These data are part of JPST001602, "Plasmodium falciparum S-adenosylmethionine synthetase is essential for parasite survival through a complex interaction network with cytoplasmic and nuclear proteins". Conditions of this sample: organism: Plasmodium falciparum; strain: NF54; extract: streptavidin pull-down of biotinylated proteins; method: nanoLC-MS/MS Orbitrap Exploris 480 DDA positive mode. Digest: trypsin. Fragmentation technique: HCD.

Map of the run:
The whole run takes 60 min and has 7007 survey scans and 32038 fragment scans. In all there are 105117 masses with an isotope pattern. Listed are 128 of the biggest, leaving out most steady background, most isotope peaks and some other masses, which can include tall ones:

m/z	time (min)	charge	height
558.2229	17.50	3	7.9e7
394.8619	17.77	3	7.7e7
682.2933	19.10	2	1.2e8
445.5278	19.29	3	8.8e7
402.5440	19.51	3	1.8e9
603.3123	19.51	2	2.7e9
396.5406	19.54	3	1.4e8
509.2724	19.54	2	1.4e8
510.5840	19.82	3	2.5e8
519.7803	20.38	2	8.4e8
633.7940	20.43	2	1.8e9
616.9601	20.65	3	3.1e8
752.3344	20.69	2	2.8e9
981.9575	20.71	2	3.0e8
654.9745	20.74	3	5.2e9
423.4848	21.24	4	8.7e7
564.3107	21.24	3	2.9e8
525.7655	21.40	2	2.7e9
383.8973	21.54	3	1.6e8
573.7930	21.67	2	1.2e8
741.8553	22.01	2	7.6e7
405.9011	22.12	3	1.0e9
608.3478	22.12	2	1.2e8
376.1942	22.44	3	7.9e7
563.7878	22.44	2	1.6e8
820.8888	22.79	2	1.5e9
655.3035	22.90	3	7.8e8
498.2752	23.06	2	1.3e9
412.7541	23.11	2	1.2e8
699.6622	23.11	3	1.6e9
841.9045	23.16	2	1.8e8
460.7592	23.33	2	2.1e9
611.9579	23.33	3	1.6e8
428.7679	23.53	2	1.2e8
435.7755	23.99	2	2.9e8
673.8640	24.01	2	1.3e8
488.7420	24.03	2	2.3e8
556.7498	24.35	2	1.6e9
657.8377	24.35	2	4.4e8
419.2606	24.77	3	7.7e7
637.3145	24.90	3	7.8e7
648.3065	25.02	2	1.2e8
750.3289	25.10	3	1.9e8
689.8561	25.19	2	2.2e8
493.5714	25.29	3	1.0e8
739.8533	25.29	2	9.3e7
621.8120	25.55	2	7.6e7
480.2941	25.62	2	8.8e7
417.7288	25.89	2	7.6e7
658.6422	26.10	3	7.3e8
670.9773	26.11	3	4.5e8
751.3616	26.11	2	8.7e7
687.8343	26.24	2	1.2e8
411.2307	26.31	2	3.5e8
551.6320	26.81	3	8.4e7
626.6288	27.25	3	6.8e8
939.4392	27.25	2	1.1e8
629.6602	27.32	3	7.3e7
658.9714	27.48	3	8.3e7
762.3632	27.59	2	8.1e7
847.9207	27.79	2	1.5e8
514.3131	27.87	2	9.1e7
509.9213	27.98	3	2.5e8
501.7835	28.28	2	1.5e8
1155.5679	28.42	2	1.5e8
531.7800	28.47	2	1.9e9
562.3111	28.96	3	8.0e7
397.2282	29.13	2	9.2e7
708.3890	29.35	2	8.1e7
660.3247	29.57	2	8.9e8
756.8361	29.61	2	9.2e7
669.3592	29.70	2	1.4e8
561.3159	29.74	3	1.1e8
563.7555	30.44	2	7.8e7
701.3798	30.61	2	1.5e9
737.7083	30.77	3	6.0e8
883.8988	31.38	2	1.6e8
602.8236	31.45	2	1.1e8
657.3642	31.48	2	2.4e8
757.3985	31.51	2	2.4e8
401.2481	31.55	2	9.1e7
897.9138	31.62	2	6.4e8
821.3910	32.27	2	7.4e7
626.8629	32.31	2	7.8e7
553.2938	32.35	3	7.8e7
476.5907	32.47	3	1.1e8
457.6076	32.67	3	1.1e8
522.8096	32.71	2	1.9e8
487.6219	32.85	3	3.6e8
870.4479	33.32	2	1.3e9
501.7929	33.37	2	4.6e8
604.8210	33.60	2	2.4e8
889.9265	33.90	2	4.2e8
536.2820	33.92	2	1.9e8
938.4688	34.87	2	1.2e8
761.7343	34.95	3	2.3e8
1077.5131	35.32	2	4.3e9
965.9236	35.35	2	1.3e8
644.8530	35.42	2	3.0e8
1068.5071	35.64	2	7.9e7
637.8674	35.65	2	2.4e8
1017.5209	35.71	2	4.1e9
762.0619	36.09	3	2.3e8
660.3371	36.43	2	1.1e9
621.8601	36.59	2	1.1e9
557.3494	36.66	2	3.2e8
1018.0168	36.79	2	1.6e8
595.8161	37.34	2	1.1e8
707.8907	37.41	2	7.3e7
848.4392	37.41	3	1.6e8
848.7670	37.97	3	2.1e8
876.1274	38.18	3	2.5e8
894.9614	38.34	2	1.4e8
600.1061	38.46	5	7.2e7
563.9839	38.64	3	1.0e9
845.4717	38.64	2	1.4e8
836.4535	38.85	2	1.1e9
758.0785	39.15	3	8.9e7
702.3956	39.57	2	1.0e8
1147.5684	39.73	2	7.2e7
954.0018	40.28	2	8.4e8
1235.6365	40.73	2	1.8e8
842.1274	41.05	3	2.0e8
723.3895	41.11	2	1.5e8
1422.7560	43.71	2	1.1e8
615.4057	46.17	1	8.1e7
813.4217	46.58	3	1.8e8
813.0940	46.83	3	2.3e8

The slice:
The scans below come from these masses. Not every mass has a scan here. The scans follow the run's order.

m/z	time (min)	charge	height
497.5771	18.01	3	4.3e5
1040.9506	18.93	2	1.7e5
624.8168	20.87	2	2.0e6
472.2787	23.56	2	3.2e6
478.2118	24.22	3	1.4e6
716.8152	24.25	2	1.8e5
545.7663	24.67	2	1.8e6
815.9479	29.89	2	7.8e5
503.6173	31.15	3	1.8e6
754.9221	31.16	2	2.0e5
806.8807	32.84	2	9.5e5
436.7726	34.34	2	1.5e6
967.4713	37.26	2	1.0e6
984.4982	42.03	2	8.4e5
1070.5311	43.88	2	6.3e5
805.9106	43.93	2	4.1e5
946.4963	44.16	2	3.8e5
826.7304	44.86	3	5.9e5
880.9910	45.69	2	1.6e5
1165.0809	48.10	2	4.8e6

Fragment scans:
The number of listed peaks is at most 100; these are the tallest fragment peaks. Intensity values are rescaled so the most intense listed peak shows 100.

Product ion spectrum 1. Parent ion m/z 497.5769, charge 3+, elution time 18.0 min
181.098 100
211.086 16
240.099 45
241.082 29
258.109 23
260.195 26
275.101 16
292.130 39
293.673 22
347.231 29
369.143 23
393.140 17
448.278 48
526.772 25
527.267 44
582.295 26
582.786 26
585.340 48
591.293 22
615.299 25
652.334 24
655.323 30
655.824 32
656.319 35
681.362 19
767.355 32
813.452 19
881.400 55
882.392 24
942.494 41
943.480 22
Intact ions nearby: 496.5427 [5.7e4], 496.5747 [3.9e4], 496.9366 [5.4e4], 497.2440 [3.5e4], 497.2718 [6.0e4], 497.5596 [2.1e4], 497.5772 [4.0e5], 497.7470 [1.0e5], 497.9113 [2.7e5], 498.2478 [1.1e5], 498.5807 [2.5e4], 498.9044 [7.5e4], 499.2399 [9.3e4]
First choice: YQEQEDIHTSIK
Reliability: very strong
Fragment annotation: int. QE-H2O 240.099, int. QE 258.109, y2 260.195, b2-NH3 275.101, b2 292.130, y3 347.231, y4 448.278, y9-H2O^2+ 526.772, y9-NH3^2+ 527.267, y5 585.340, y10-H2O^2+ 591.293, y11-H2O^2+ 655.323, y11-NH3^2+ 655.824, y7 813.452, y8 942.494

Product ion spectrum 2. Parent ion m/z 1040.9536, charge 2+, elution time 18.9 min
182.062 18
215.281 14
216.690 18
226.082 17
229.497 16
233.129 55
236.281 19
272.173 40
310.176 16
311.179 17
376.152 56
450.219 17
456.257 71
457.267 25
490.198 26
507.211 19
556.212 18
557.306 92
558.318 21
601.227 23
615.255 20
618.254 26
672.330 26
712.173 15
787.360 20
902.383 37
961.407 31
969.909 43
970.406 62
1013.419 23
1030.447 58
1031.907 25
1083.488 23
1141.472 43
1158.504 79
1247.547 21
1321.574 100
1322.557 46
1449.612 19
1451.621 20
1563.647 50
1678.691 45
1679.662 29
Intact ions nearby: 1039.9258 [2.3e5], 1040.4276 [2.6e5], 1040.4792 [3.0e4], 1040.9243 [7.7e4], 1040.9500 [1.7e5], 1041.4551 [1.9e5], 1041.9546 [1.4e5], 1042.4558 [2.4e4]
First choice: AAPYDNQYQQDDDTPSPR
Reliability: very strong
Fragment annotation: y2 272.173, int. PYD 376.152, y4 456.257, y9-NH3^2+ 507.211, y5 557.306, int. PYDNQ 618.254, y6 672.330, y7 787.360, y8 902.383, y16-NH3^2+ 961.407, y16^2+ 969.909, y16^2+ isotope 970.406, y9-NH3 1013.419, y9 1030.447, y10-NH3 1141.472, y10 1158.504, y11 1321.574, y12 1449.612, y13 1563.647, y14 1678.691

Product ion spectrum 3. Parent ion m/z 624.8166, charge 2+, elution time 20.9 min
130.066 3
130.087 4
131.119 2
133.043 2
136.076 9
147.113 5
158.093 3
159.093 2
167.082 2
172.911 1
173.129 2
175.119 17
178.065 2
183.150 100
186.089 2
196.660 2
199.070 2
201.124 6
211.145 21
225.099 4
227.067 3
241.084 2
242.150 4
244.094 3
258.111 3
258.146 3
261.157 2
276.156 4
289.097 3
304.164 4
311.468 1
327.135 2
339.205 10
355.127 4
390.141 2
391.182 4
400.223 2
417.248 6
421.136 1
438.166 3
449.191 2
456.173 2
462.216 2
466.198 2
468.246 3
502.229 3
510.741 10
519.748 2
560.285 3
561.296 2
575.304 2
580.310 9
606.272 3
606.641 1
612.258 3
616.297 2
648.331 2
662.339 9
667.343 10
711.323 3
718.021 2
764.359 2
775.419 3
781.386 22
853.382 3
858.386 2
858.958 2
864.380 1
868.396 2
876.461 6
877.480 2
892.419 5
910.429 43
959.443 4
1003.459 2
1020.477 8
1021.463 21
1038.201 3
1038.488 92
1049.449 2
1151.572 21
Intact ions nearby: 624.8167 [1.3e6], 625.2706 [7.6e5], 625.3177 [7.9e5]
First choice: PIQENSYLER
Reliability: very strong
Fragment annotation: immonium Y 136.076, y1-NH3 158.093, y1 175.119, a2 183.150, b2 211.145, int. IQ 242.150, int. EN 244.094, int. QE 258.111, y2 304.164, b3 339.205, y3-NH3 400.223, y3 417.248, b4 468.246, y8-H2O^2+ 510.741, y8^2+ 519.748, y4 580.310, prec-NH3^2+ 616.297, y5 667.343, y6-NH3 764.359, y6 781.386, y7-H2O 892.419, y7 910.429, y8-H2O 1020.477, y8-NH3 1021.463, y8 1038.488, y9 1151.572

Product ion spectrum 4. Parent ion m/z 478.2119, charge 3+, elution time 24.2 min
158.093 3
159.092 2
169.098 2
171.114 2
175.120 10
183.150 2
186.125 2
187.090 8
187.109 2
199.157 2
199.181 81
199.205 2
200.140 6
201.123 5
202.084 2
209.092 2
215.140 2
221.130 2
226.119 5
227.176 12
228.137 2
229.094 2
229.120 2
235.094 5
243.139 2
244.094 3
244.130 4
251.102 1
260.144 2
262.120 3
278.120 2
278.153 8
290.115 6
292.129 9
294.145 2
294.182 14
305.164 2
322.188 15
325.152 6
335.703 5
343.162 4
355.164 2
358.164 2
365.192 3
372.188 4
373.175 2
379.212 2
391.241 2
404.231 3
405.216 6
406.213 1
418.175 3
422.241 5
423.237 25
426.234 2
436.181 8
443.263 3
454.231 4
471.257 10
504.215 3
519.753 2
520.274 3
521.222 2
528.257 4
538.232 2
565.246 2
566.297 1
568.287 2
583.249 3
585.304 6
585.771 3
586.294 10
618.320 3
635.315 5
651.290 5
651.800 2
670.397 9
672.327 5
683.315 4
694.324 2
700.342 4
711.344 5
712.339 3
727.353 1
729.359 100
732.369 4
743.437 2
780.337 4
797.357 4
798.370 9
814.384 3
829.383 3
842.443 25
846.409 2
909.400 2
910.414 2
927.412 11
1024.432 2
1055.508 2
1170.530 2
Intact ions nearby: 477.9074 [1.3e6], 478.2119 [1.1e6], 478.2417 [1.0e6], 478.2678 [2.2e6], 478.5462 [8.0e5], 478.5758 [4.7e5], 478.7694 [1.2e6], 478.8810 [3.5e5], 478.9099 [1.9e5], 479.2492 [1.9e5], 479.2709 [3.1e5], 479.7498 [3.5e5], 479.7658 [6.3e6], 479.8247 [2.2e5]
First choice: MMDKEYDELMK
Reliability: strong
Fragment annotation: a2 235.094, y2-H2O 260.144, y2 278.153, y3 391.241, y4 520.274, y8^2+ 528.257, y9^2+ 585.771, y10^2+ 651.290, y6 798.370, y7-H2O 909.400, y7 927.412, y8 1055.508, y9 1170.530
Likely interfering peptide: KNEVFNNYTFR, charge 3, m/z 477.91; its peaks: y1 175.120, y2 322.188, b3 372.188, y3 423.237, b4 471.257, y4 586.294, b5 618.320, y5 700.342, b6 732.369, y6 814.384, b7 846.409

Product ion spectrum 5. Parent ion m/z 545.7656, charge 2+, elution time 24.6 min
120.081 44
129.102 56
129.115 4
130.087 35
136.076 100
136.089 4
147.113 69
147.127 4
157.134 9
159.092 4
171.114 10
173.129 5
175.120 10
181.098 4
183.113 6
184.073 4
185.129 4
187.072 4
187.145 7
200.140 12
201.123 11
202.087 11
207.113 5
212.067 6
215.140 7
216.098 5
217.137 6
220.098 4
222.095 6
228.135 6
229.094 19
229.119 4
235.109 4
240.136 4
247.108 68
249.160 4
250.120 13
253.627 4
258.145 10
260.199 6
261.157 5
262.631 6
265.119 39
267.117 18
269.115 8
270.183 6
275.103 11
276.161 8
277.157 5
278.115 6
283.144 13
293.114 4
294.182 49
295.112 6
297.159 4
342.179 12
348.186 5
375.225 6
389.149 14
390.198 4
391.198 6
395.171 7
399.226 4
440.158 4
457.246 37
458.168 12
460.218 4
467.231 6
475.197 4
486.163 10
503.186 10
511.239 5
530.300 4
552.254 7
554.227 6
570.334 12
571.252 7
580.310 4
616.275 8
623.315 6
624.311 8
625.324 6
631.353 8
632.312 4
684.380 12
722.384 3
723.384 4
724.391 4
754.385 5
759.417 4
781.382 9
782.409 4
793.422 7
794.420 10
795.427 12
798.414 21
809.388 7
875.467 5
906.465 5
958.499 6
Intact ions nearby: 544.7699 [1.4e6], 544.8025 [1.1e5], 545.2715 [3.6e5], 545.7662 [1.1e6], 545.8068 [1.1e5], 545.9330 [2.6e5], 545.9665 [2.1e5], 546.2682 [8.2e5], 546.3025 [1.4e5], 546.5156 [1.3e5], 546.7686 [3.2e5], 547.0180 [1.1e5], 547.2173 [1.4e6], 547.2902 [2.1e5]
First choice: EYNNIYFK
Reliability: very strong
Fragment annotation: immonium F 120.081, y1-H2O 129.102, y1-NH3 130.087, immonium Y 136.076, y1 147.113, int. NI-CO 200.140, int. NI 228.135, int. NN 229.094, int. YN-CO 250.120, a2 265.119, b2-H2O 275.103, y2-NH3 277.157, int. YN 278.115, b2 293.114, y2 294.182, int. NNI 342.179, b3-H2O 389.149, y6-NH3^2+ 391.198, y3 457.246, b4-H2O 503.186, y4 570.334, b5-H2O 616.275, y5 684.380, y6-NH3 781.382, y6 798.414

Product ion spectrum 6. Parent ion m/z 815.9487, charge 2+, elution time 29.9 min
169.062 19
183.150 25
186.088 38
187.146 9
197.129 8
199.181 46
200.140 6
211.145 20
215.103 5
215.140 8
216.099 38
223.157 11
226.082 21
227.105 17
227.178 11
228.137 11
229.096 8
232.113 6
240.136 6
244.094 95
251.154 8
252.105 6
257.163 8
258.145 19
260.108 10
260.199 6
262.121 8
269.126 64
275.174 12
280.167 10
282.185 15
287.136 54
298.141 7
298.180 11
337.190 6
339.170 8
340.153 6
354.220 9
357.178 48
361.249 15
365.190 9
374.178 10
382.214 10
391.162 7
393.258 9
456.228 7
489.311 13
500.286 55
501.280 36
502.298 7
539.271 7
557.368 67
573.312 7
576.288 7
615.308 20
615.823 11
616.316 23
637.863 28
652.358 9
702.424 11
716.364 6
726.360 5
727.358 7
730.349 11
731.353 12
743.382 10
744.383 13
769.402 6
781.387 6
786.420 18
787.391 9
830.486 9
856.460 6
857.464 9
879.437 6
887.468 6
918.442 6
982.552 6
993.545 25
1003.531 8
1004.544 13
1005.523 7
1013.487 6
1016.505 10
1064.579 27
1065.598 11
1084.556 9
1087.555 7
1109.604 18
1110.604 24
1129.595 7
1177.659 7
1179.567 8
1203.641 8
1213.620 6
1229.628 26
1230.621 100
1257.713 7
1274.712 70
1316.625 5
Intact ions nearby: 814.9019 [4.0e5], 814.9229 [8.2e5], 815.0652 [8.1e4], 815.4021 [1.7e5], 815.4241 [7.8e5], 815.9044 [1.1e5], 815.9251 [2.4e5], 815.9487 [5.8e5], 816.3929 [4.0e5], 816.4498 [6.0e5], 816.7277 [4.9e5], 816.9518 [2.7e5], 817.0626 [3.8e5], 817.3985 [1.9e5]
First choice: NELPLAYQNVTIQK
Reliability: very strong
Fragment annotation: a2 216.099, b2-H2O 226.082, b2 244.094, y2-H2O 257.163, y2-NH3 258.145, y2 275.174, int. PLA 282.185, b3-H2O 339.170, b3-NH3 340.153, b3 357.178, y4 489.311, y11^2+ 637.863, y6 702.424, y7 830.486, y8 993.545, y9 1064.579, y10 1177.659, y11-NH3 1257.713, y11 1274.712

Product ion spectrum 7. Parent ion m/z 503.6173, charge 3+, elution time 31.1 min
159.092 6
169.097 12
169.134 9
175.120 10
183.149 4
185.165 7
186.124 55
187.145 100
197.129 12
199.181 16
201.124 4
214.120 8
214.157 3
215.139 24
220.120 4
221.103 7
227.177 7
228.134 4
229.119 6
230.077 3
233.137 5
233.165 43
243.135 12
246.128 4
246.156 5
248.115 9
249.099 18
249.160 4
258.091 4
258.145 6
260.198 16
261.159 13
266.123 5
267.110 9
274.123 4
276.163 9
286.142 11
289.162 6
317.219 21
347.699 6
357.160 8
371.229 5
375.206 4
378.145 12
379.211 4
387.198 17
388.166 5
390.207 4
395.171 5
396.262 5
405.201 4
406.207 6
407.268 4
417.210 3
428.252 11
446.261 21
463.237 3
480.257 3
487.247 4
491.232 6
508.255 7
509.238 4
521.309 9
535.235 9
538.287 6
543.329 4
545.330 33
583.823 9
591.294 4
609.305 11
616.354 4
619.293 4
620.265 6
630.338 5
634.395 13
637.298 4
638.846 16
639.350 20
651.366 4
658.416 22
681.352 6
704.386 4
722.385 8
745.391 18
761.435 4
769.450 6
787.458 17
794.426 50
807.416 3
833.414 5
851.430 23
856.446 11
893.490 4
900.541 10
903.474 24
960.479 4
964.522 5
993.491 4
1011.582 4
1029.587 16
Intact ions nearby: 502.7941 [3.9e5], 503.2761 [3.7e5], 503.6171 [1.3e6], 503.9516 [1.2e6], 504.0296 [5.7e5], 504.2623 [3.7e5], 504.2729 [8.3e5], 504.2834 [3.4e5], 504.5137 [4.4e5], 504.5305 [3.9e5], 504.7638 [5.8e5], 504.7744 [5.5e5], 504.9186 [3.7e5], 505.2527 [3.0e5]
First choice: TLQHELEIVEGIK
Reliability: very strong
Fragment annotation: a2 187.145, b2-H2O 197.129, int. VE-CO 201.124, b2 215.139, int. VE 229.119, int. EL 243.135, int. HE-H2O 249.099, y2 260.198, int. QH 266.123, int. HE 267.110, int. VEG 286.142, y3 317.219, int. LQH 379.211, int. QHE 395.171, b7-H2O^2+ 417.210, y4-H2O 428.252, y4 446.261, b4-NH3 463.237, b4 480.257, int. LQHE 508.255, int. HELE 509.238, y5 545.330, y10^2+ 583.823, b5-H2O 591.294, b5 609.305, y11-H2O^2+ 638.846, y11-NH3^2+ 639.350, y6 658.416, b6 722.385, y7-H2O 769.450, y7 787.458, b7-H2O 833.414, b7 851.430, y8 900.541, b8 964.522, y9-H2O 1011.582, y9 1029.587
Likely interfering peptide: KPVAFSDYIHPVC[Carbamidomethyl]LPDR, charge 4, m/z 504.26; its peaks: y1 175.120, y3 387.198, b4 396.262, b5 543.329, b7 745.391, y8 993.491

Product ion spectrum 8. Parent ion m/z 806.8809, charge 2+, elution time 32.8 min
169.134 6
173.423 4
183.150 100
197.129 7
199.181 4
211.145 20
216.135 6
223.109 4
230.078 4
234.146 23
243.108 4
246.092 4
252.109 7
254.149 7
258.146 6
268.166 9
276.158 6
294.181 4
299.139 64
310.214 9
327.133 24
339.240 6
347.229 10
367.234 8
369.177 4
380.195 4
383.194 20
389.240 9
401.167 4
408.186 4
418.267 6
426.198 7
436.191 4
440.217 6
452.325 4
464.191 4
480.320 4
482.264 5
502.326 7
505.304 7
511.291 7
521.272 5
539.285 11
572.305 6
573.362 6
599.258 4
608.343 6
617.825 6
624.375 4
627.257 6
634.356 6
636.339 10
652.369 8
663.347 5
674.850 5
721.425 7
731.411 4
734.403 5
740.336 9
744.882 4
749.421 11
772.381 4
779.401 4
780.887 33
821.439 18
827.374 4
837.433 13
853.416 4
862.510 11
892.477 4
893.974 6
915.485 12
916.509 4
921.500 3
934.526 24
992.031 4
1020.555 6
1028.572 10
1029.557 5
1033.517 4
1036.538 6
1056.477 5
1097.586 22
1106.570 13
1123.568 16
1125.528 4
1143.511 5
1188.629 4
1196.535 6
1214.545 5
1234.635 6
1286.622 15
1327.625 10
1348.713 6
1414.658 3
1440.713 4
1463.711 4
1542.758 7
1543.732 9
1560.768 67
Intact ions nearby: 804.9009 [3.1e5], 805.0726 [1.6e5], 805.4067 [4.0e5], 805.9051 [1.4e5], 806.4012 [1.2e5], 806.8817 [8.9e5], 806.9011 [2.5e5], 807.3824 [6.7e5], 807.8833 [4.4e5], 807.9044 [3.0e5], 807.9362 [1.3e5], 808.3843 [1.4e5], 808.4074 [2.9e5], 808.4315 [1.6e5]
First choice: YYYSDNSFALLEK
Reliability: very strong
Fragment annotation: y2-H2O 258.146, y2 276.158, a2 299.139, b2 327.133, y3 389.240, y4 502.326, y5 573.362, y8 921.500, y9 1036.538, y10 1123.568, y11 1286.622

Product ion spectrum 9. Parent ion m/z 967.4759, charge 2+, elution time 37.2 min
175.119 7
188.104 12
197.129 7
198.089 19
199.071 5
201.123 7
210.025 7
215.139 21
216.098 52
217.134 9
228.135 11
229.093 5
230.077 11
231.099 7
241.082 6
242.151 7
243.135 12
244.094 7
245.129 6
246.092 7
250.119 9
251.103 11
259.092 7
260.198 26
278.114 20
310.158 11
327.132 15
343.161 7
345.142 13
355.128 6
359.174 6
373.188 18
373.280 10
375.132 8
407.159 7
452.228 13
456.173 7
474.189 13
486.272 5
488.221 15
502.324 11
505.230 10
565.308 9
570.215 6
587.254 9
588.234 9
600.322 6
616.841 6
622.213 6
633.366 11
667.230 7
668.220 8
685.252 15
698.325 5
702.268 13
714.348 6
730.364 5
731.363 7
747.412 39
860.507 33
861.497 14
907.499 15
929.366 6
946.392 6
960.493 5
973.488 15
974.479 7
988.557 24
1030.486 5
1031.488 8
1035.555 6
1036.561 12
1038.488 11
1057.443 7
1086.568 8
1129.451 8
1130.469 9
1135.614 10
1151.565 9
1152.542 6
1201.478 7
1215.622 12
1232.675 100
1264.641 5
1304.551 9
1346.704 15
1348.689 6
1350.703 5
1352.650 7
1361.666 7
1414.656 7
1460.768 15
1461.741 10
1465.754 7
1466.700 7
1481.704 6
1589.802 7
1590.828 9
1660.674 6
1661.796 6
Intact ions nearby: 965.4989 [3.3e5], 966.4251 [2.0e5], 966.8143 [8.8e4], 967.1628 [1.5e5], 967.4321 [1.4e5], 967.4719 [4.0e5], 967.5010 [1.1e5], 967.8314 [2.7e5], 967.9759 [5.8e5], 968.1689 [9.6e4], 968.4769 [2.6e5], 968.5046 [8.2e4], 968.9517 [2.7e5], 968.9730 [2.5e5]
First choice: NTEENNPFQINMEIIK
Reliability: very strong
Fragment annotation: a2 188.104, b2-H2O 198.089, b2-NH3 199.071, b2 216.098, int. PF-CO 217.134, int. IN 228.135, int. NN 229.093, int. TE 231.099, int. EE-H2O 241.082, int. QI 242.151, int. EN 244.094, int. PF 245.129, int. NM 246.092, int. EE 259.092, y2 260.198, b3-H2O 327.132, b3 345.142, int. NPF 359.174, int. PFQ 373.188, y3 373.280, int. NME 375.132, b4-H2O 456.173, b4 474.189, y8-NH3^2+ 486.272, int. INME 488.221, y4 502.324, b5-H2O 570.215, b5 588.234, y10^2+ 616.841, y5 633.366, b6-NH3 685.252, b6 702.268, y6 747.412, y7 860.507, b8-NH3 929.366, b8 946.392, y8 988.557, b9-NH3 1057.443, y9 1135.614, y10-NH3 1215.622, y10 1232.675, y11 1346.704, y12 1460.768, y13 1589.802
Likely interfering peptide: ELLNVANVHELAMNSDIQTQILYNR, charge 3, m/z 966.83; its peaks: y1 175.119, b2 243.135, y3 452.228, y4 565.308, y7 907.499, y8 1035.555, y11 1350.703

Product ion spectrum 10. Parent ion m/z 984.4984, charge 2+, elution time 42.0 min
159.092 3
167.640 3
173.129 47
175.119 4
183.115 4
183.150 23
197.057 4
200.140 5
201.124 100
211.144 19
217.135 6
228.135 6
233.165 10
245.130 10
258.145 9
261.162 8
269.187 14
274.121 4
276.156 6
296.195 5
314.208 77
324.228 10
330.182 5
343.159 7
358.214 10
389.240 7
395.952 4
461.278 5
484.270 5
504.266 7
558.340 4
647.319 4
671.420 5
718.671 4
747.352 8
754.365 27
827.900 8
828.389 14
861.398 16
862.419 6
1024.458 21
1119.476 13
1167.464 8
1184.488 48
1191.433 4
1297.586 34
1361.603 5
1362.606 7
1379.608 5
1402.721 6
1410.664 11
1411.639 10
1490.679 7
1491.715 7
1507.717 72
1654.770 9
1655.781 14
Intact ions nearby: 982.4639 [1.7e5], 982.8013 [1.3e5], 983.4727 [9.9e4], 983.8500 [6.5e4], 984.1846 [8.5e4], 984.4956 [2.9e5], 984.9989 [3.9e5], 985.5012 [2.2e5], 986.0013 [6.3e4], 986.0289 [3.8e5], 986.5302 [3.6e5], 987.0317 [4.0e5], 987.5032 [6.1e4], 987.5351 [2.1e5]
First choice: SIIFPLLC[Carbamidomethyl]YNNEDIEK
Reliability: very strong
Fragment annotation: a2 173.129, b2-H2O 183.115, int. PL-CO 183.150, b2 201.124, int. PL 211.144, int. FP-CO 217.135, int. IF-CO 233.165, int. FP 245.130, y2-H2O 258.145, int. IF 261.162, int. LC[Carbamidomethyl] 274.121, y2 276.156, b3-H2O 296.195, b3 314.208, int. PLL 324.228, int. IFP 358.214, y3 389.240, b4 461.278, y4 504.266, b6 671.420, y6 747.352, y12^2+ 754.365, y13^2+ 827.900, y7 861.398, y8 1024.458, y9-NH3 1167.464, y9 1184.488, y10 1297.586, y11 1410.664, y12-NH3 1490.679, y12 1507.717, y13 1654.770, y13 isotope 1655.781

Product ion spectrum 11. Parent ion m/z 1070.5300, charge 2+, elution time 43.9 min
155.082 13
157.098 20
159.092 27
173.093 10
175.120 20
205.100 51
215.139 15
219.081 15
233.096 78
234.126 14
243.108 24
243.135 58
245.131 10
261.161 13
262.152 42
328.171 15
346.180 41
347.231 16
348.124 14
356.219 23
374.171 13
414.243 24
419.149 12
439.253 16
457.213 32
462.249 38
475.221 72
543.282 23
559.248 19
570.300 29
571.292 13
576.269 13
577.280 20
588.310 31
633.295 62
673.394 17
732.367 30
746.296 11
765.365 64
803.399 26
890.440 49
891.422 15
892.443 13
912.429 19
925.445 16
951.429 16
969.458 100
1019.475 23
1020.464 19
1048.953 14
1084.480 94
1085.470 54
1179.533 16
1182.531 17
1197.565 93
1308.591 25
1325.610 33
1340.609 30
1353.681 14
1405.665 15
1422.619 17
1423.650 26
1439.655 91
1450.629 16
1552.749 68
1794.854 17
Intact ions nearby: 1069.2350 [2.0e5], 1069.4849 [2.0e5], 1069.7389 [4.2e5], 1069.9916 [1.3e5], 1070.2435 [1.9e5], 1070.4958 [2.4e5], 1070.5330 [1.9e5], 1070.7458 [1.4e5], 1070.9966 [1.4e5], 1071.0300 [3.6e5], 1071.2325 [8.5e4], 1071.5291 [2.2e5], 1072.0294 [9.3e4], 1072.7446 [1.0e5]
First choice: TMLELLNQLDGFSTDDTVK
Reliability: very strong
Fragment annotation: a2 205.100, int. LE-CO 215.139, b2 233.096, int. NQ 243.108, int. LE 243.135, int. ML 245.131, b3-H2O 328.171, b3 346.180, y3 347.231, int. LEL 356.219, int. MLE 374.171, b4-H2O 457.213, y4 462.249, b4 475.221, b5-H2O 570.300, y5 577.280, b5 588.310, y7 765.365, y8 912.429, y9-H2O 951.429, y9 969.458, y10 1084.480, y11-H2O 1179.533, y11 1197.565, y12-NH3 1308.591, y12 1325.610, y13-NH3 1422.619, y13 1439.655, y14 1552.749, y16 1794.854

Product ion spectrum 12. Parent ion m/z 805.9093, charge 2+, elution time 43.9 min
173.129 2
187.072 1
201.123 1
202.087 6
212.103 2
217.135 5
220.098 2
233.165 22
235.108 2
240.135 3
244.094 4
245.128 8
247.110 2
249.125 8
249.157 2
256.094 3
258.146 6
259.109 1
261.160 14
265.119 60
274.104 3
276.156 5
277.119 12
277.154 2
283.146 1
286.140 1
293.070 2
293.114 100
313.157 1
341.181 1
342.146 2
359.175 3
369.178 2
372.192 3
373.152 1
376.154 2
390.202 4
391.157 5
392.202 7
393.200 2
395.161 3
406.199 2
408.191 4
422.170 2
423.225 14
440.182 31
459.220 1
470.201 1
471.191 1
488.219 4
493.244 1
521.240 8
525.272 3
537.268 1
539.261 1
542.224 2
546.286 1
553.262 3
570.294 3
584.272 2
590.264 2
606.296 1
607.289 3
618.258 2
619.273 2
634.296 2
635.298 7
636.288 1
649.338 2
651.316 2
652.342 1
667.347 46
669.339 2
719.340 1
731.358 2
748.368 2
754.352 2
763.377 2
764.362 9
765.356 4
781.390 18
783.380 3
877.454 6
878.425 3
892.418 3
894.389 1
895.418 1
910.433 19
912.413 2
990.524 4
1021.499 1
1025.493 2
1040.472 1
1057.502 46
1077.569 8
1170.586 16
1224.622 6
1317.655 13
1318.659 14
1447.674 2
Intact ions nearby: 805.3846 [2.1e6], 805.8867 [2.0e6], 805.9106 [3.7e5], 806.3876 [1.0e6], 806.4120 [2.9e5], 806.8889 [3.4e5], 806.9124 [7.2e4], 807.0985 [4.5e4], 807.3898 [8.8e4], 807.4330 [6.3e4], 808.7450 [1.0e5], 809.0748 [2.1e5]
First choice: EGSLFSLLENIC[Carbamidomethyl]TK
Reliability: strong
Fragment annotation: b2 187.072, b3-H2O 256.094, b3 274.104, b4-H2O 369.178, y3-NH3 391.157, y3 408.191, y6 764.362, y7 877.454, y8 990.524, y9 1077.569, y10 1224.622, b13-NH3 1447.674
Likely interfering peptide: YEFLFENPFFEK, charge 2, m/z 805.38; its peaks: y2 276.156, b2 293.114, y3 423.225, b3 440.182, y4 570.294, y5 667.347, y6 781.390, y7 910.433, b8 1040.472, y8 1057.502, y9 1170.586, y10 1317.655

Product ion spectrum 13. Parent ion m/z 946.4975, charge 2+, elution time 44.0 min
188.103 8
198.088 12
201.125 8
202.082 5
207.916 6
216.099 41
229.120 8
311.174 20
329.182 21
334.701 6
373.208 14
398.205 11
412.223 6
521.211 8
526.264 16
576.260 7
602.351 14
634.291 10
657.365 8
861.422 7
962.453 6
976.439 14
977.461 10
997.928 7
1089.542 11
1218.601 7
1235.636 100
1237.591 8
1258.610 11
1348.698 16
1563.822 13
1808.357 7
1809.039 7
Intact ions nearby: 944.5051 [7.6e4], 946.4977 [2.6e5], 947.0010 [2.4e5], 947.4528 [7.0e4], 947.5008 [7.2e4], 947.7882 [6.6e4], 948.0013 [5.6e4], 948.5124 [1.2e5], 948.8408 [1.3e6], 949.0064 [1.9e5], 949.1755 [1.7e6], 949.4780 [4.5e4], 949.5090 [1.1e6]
First choice: NTLSQIPYMEILNDIK
Reliability: strong
Fragment annotation: a2 188.103, b2-H2O 198.088, int. LS 201.125, b2 216.099, int. DI 229.120, b3-H2O 311.174, b3 329.182, b4-H2O 398.205, int. PYME 521.211, b5-H2O 526.264, y5 602.351, int. PYMEI 634.291, b6 657.365, y10-NH3 1218.601, y10 1235.636, y11 1348.698, y13 1563.822

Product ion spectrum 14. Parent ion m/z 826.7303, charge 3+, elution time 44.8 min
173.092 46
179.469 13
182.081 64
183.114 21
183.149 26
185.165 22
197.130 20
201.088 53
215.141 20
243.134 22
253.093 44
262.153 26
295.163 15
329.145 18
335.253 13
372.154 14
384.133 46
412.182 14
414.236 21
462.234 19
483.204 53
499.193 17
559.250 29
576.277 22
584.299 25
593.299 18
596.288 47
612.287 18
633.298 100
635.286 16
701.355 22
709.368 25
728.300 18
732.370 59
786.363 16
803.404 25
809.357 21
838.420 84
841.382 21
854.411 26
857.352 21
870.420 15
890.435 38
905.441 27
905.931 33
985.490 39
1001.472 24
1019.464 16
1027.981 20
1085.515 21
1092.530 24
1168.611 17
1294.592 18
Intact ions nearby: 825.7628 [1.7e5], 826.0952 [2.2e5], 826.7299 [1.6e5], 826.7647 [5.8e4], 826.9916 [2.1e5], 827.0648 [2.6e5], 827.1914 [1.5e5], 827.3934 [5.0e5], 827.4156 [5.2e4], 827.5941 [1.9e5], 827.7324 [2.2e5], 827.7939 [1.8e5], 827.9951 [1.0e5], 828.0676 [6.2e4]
First choice: DHMVLLEFVTAAGITHGM[Oxidation]DELY
Reliability: strong
Lower-ranked matches: DHMVLLEFVTAAGITH[Oxidation]GMDELY, very weak
Fragment annotation for the first candidate: y1 182.081, b2 253.093, y2 295.163, b3 384.133, b4 483.204, b10-H2O^2+ 584.299, b10^2+ 593.299, b5 596.288, b6 709.368, b7 838.420, b8 985.490, b19^2+ 1027.981, b20^2+ 1092.530

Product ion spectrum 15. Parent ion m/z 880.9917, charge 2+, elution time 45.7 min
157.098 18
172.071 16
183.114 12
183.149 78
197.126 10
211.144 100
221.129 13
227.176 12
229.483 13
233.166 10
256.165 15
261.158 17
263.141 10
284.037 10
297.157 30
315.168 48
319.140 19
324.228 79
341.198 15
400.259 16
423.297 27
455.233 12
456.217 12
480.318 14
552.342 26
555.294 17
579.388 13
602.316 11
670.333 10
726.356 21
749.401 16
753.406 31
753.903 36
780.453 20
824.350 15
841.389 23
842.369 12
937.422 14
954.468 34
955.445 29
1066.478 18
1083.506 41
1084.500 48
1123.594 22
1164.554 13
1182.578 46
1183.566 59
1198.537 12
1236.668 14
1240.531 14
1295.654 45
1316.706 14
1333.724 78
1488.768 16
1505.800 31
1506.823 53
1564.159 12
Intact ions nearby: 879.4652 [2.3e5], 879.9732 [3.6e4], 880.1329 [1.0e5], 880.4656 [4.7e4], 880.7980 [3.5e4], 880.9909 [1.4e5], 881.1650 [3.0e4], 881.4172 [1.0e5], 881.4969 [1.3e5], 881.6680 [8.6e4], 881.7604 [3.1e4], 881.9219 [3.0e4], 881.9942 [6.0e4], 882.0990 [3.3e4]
First choice: ISNIPLFNLFNVQNK
Reliability: very strong
Fragment annotation: b2-H2O 183.114, y2 261.158, b3-H2O 297.157, b3 315.168, y5 602.316, y6 749.401, y9 1123.594, y10 1236.668, y11-NH3 1316.706, y11 1333.724

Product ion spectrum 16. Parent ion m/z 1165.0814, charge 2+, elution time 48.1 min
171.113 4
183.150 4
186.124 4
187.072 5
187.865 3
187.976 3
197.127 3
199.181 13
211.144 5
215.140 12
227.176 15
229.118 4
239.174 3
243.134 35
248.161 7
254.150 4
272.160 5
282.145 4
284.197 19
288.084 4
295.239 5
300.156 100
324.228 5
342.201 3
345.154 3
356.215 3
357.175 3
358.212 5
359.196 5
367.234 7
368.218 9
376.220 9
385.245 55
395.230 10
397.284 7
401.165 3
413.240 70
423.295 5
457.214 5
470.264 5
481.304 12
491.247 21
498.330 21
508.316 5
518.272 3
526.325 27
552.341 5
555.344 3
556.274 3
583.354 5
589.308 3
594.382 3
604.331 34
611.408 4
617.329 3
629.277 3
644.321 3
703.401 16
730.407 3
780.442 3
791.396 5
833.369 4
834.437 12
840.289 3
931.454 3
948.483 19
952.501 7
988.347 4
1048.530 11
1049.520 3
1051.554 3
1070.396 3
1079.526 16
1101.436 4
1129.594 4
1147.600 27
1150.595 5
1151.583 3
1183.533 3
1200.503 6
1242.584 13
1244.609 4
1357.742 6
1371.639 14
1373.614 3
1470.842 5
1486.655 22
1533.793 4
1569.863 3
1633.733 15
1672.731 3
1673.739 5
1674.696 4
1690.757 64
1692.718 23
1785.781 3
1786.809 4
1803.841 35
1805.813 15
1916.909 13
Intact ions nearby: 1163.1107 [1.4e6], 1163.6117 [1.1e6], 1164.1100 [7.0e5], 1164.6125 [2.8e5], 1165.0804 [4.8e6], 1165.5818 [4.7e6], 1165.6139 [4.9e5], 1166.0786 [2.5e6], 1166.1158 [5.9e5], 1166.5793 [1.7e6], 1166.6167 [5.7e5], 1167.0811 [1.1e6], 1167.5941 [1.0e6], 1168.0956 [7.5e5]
First choice: IEGIILGFDEYMNMVLDQTK
Reliability: very strong
Fragment annotation: int. GI 171.113, int. EG 187.072, int. II-CO 199.181, a2 215.140, int. II 227.176, int. LD 229.118, b2 243.134, y2 248.161, a3 272.160, b3-H2O 282.145, int. GII 284.197, b3 300.156, int. LDQ 357.175, y3-H2O 358.212, y3-NH3 359.196, y3 376.220, a4 385.245, b4-H2O 395.230, int. GIIL 397.284, b4 413.240, y4 491.247, a5 498.330, b5-H2O 508.316, b5 526.325, y5 604.331, y6 703.401, y7 834.437, y8-NH3 931.454, y8 948.483, y9 1079.526, y10 1242.584, y11 1371.639, y12 1486.655, y13 1633.733, y14-H2O 1672.731, y14-H2O isotope 1673.739, y14 1690.757, y15-NH3 1786.809, y15 1803.841, y16 1916.909

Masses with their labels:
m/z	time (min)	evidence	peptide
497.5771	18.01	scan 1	YQEQEDIHTSIK
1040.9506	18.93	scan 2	AAPYDNQYQQDDDTPSPR
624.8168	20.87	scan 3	PIQENSYLER
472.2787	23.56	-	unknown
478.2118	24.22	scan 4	MMDKEYDELMK
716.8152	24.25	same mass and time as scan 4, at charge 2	MMDKEYDELMK
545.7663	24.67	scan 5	EYNNIYFK
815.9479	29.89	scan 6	NELPLAYQNVTIQK
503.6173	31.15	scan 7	TLQHELEIVEGIK
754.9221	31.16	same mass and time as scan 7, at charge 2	TLQHELEIVEGIK
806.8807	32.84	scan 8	YYYSDNSFALLEK
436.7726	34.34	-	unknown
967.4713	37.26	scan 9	NTEENNPFQINMEIIK
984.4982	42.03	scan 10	SIIFPLLC[Carbamidomethyl]YNNEDIEK
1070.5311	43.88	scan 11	TMLELLNQLDGFSTDDTVK
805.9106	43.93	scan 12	EGSLFSLLENIC[Carbamidomethyl]TK
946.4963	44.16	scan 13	NTLSQIPYMEILNDIK
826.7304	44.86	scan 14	DHMVLLEFVTAAGITHGM[Oxidation]DELY (site uncertain)
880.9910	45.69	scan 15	ISNIPLFNLFNVQNK
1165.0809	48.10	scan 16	IEGIILGFDEYMNMVLDQTK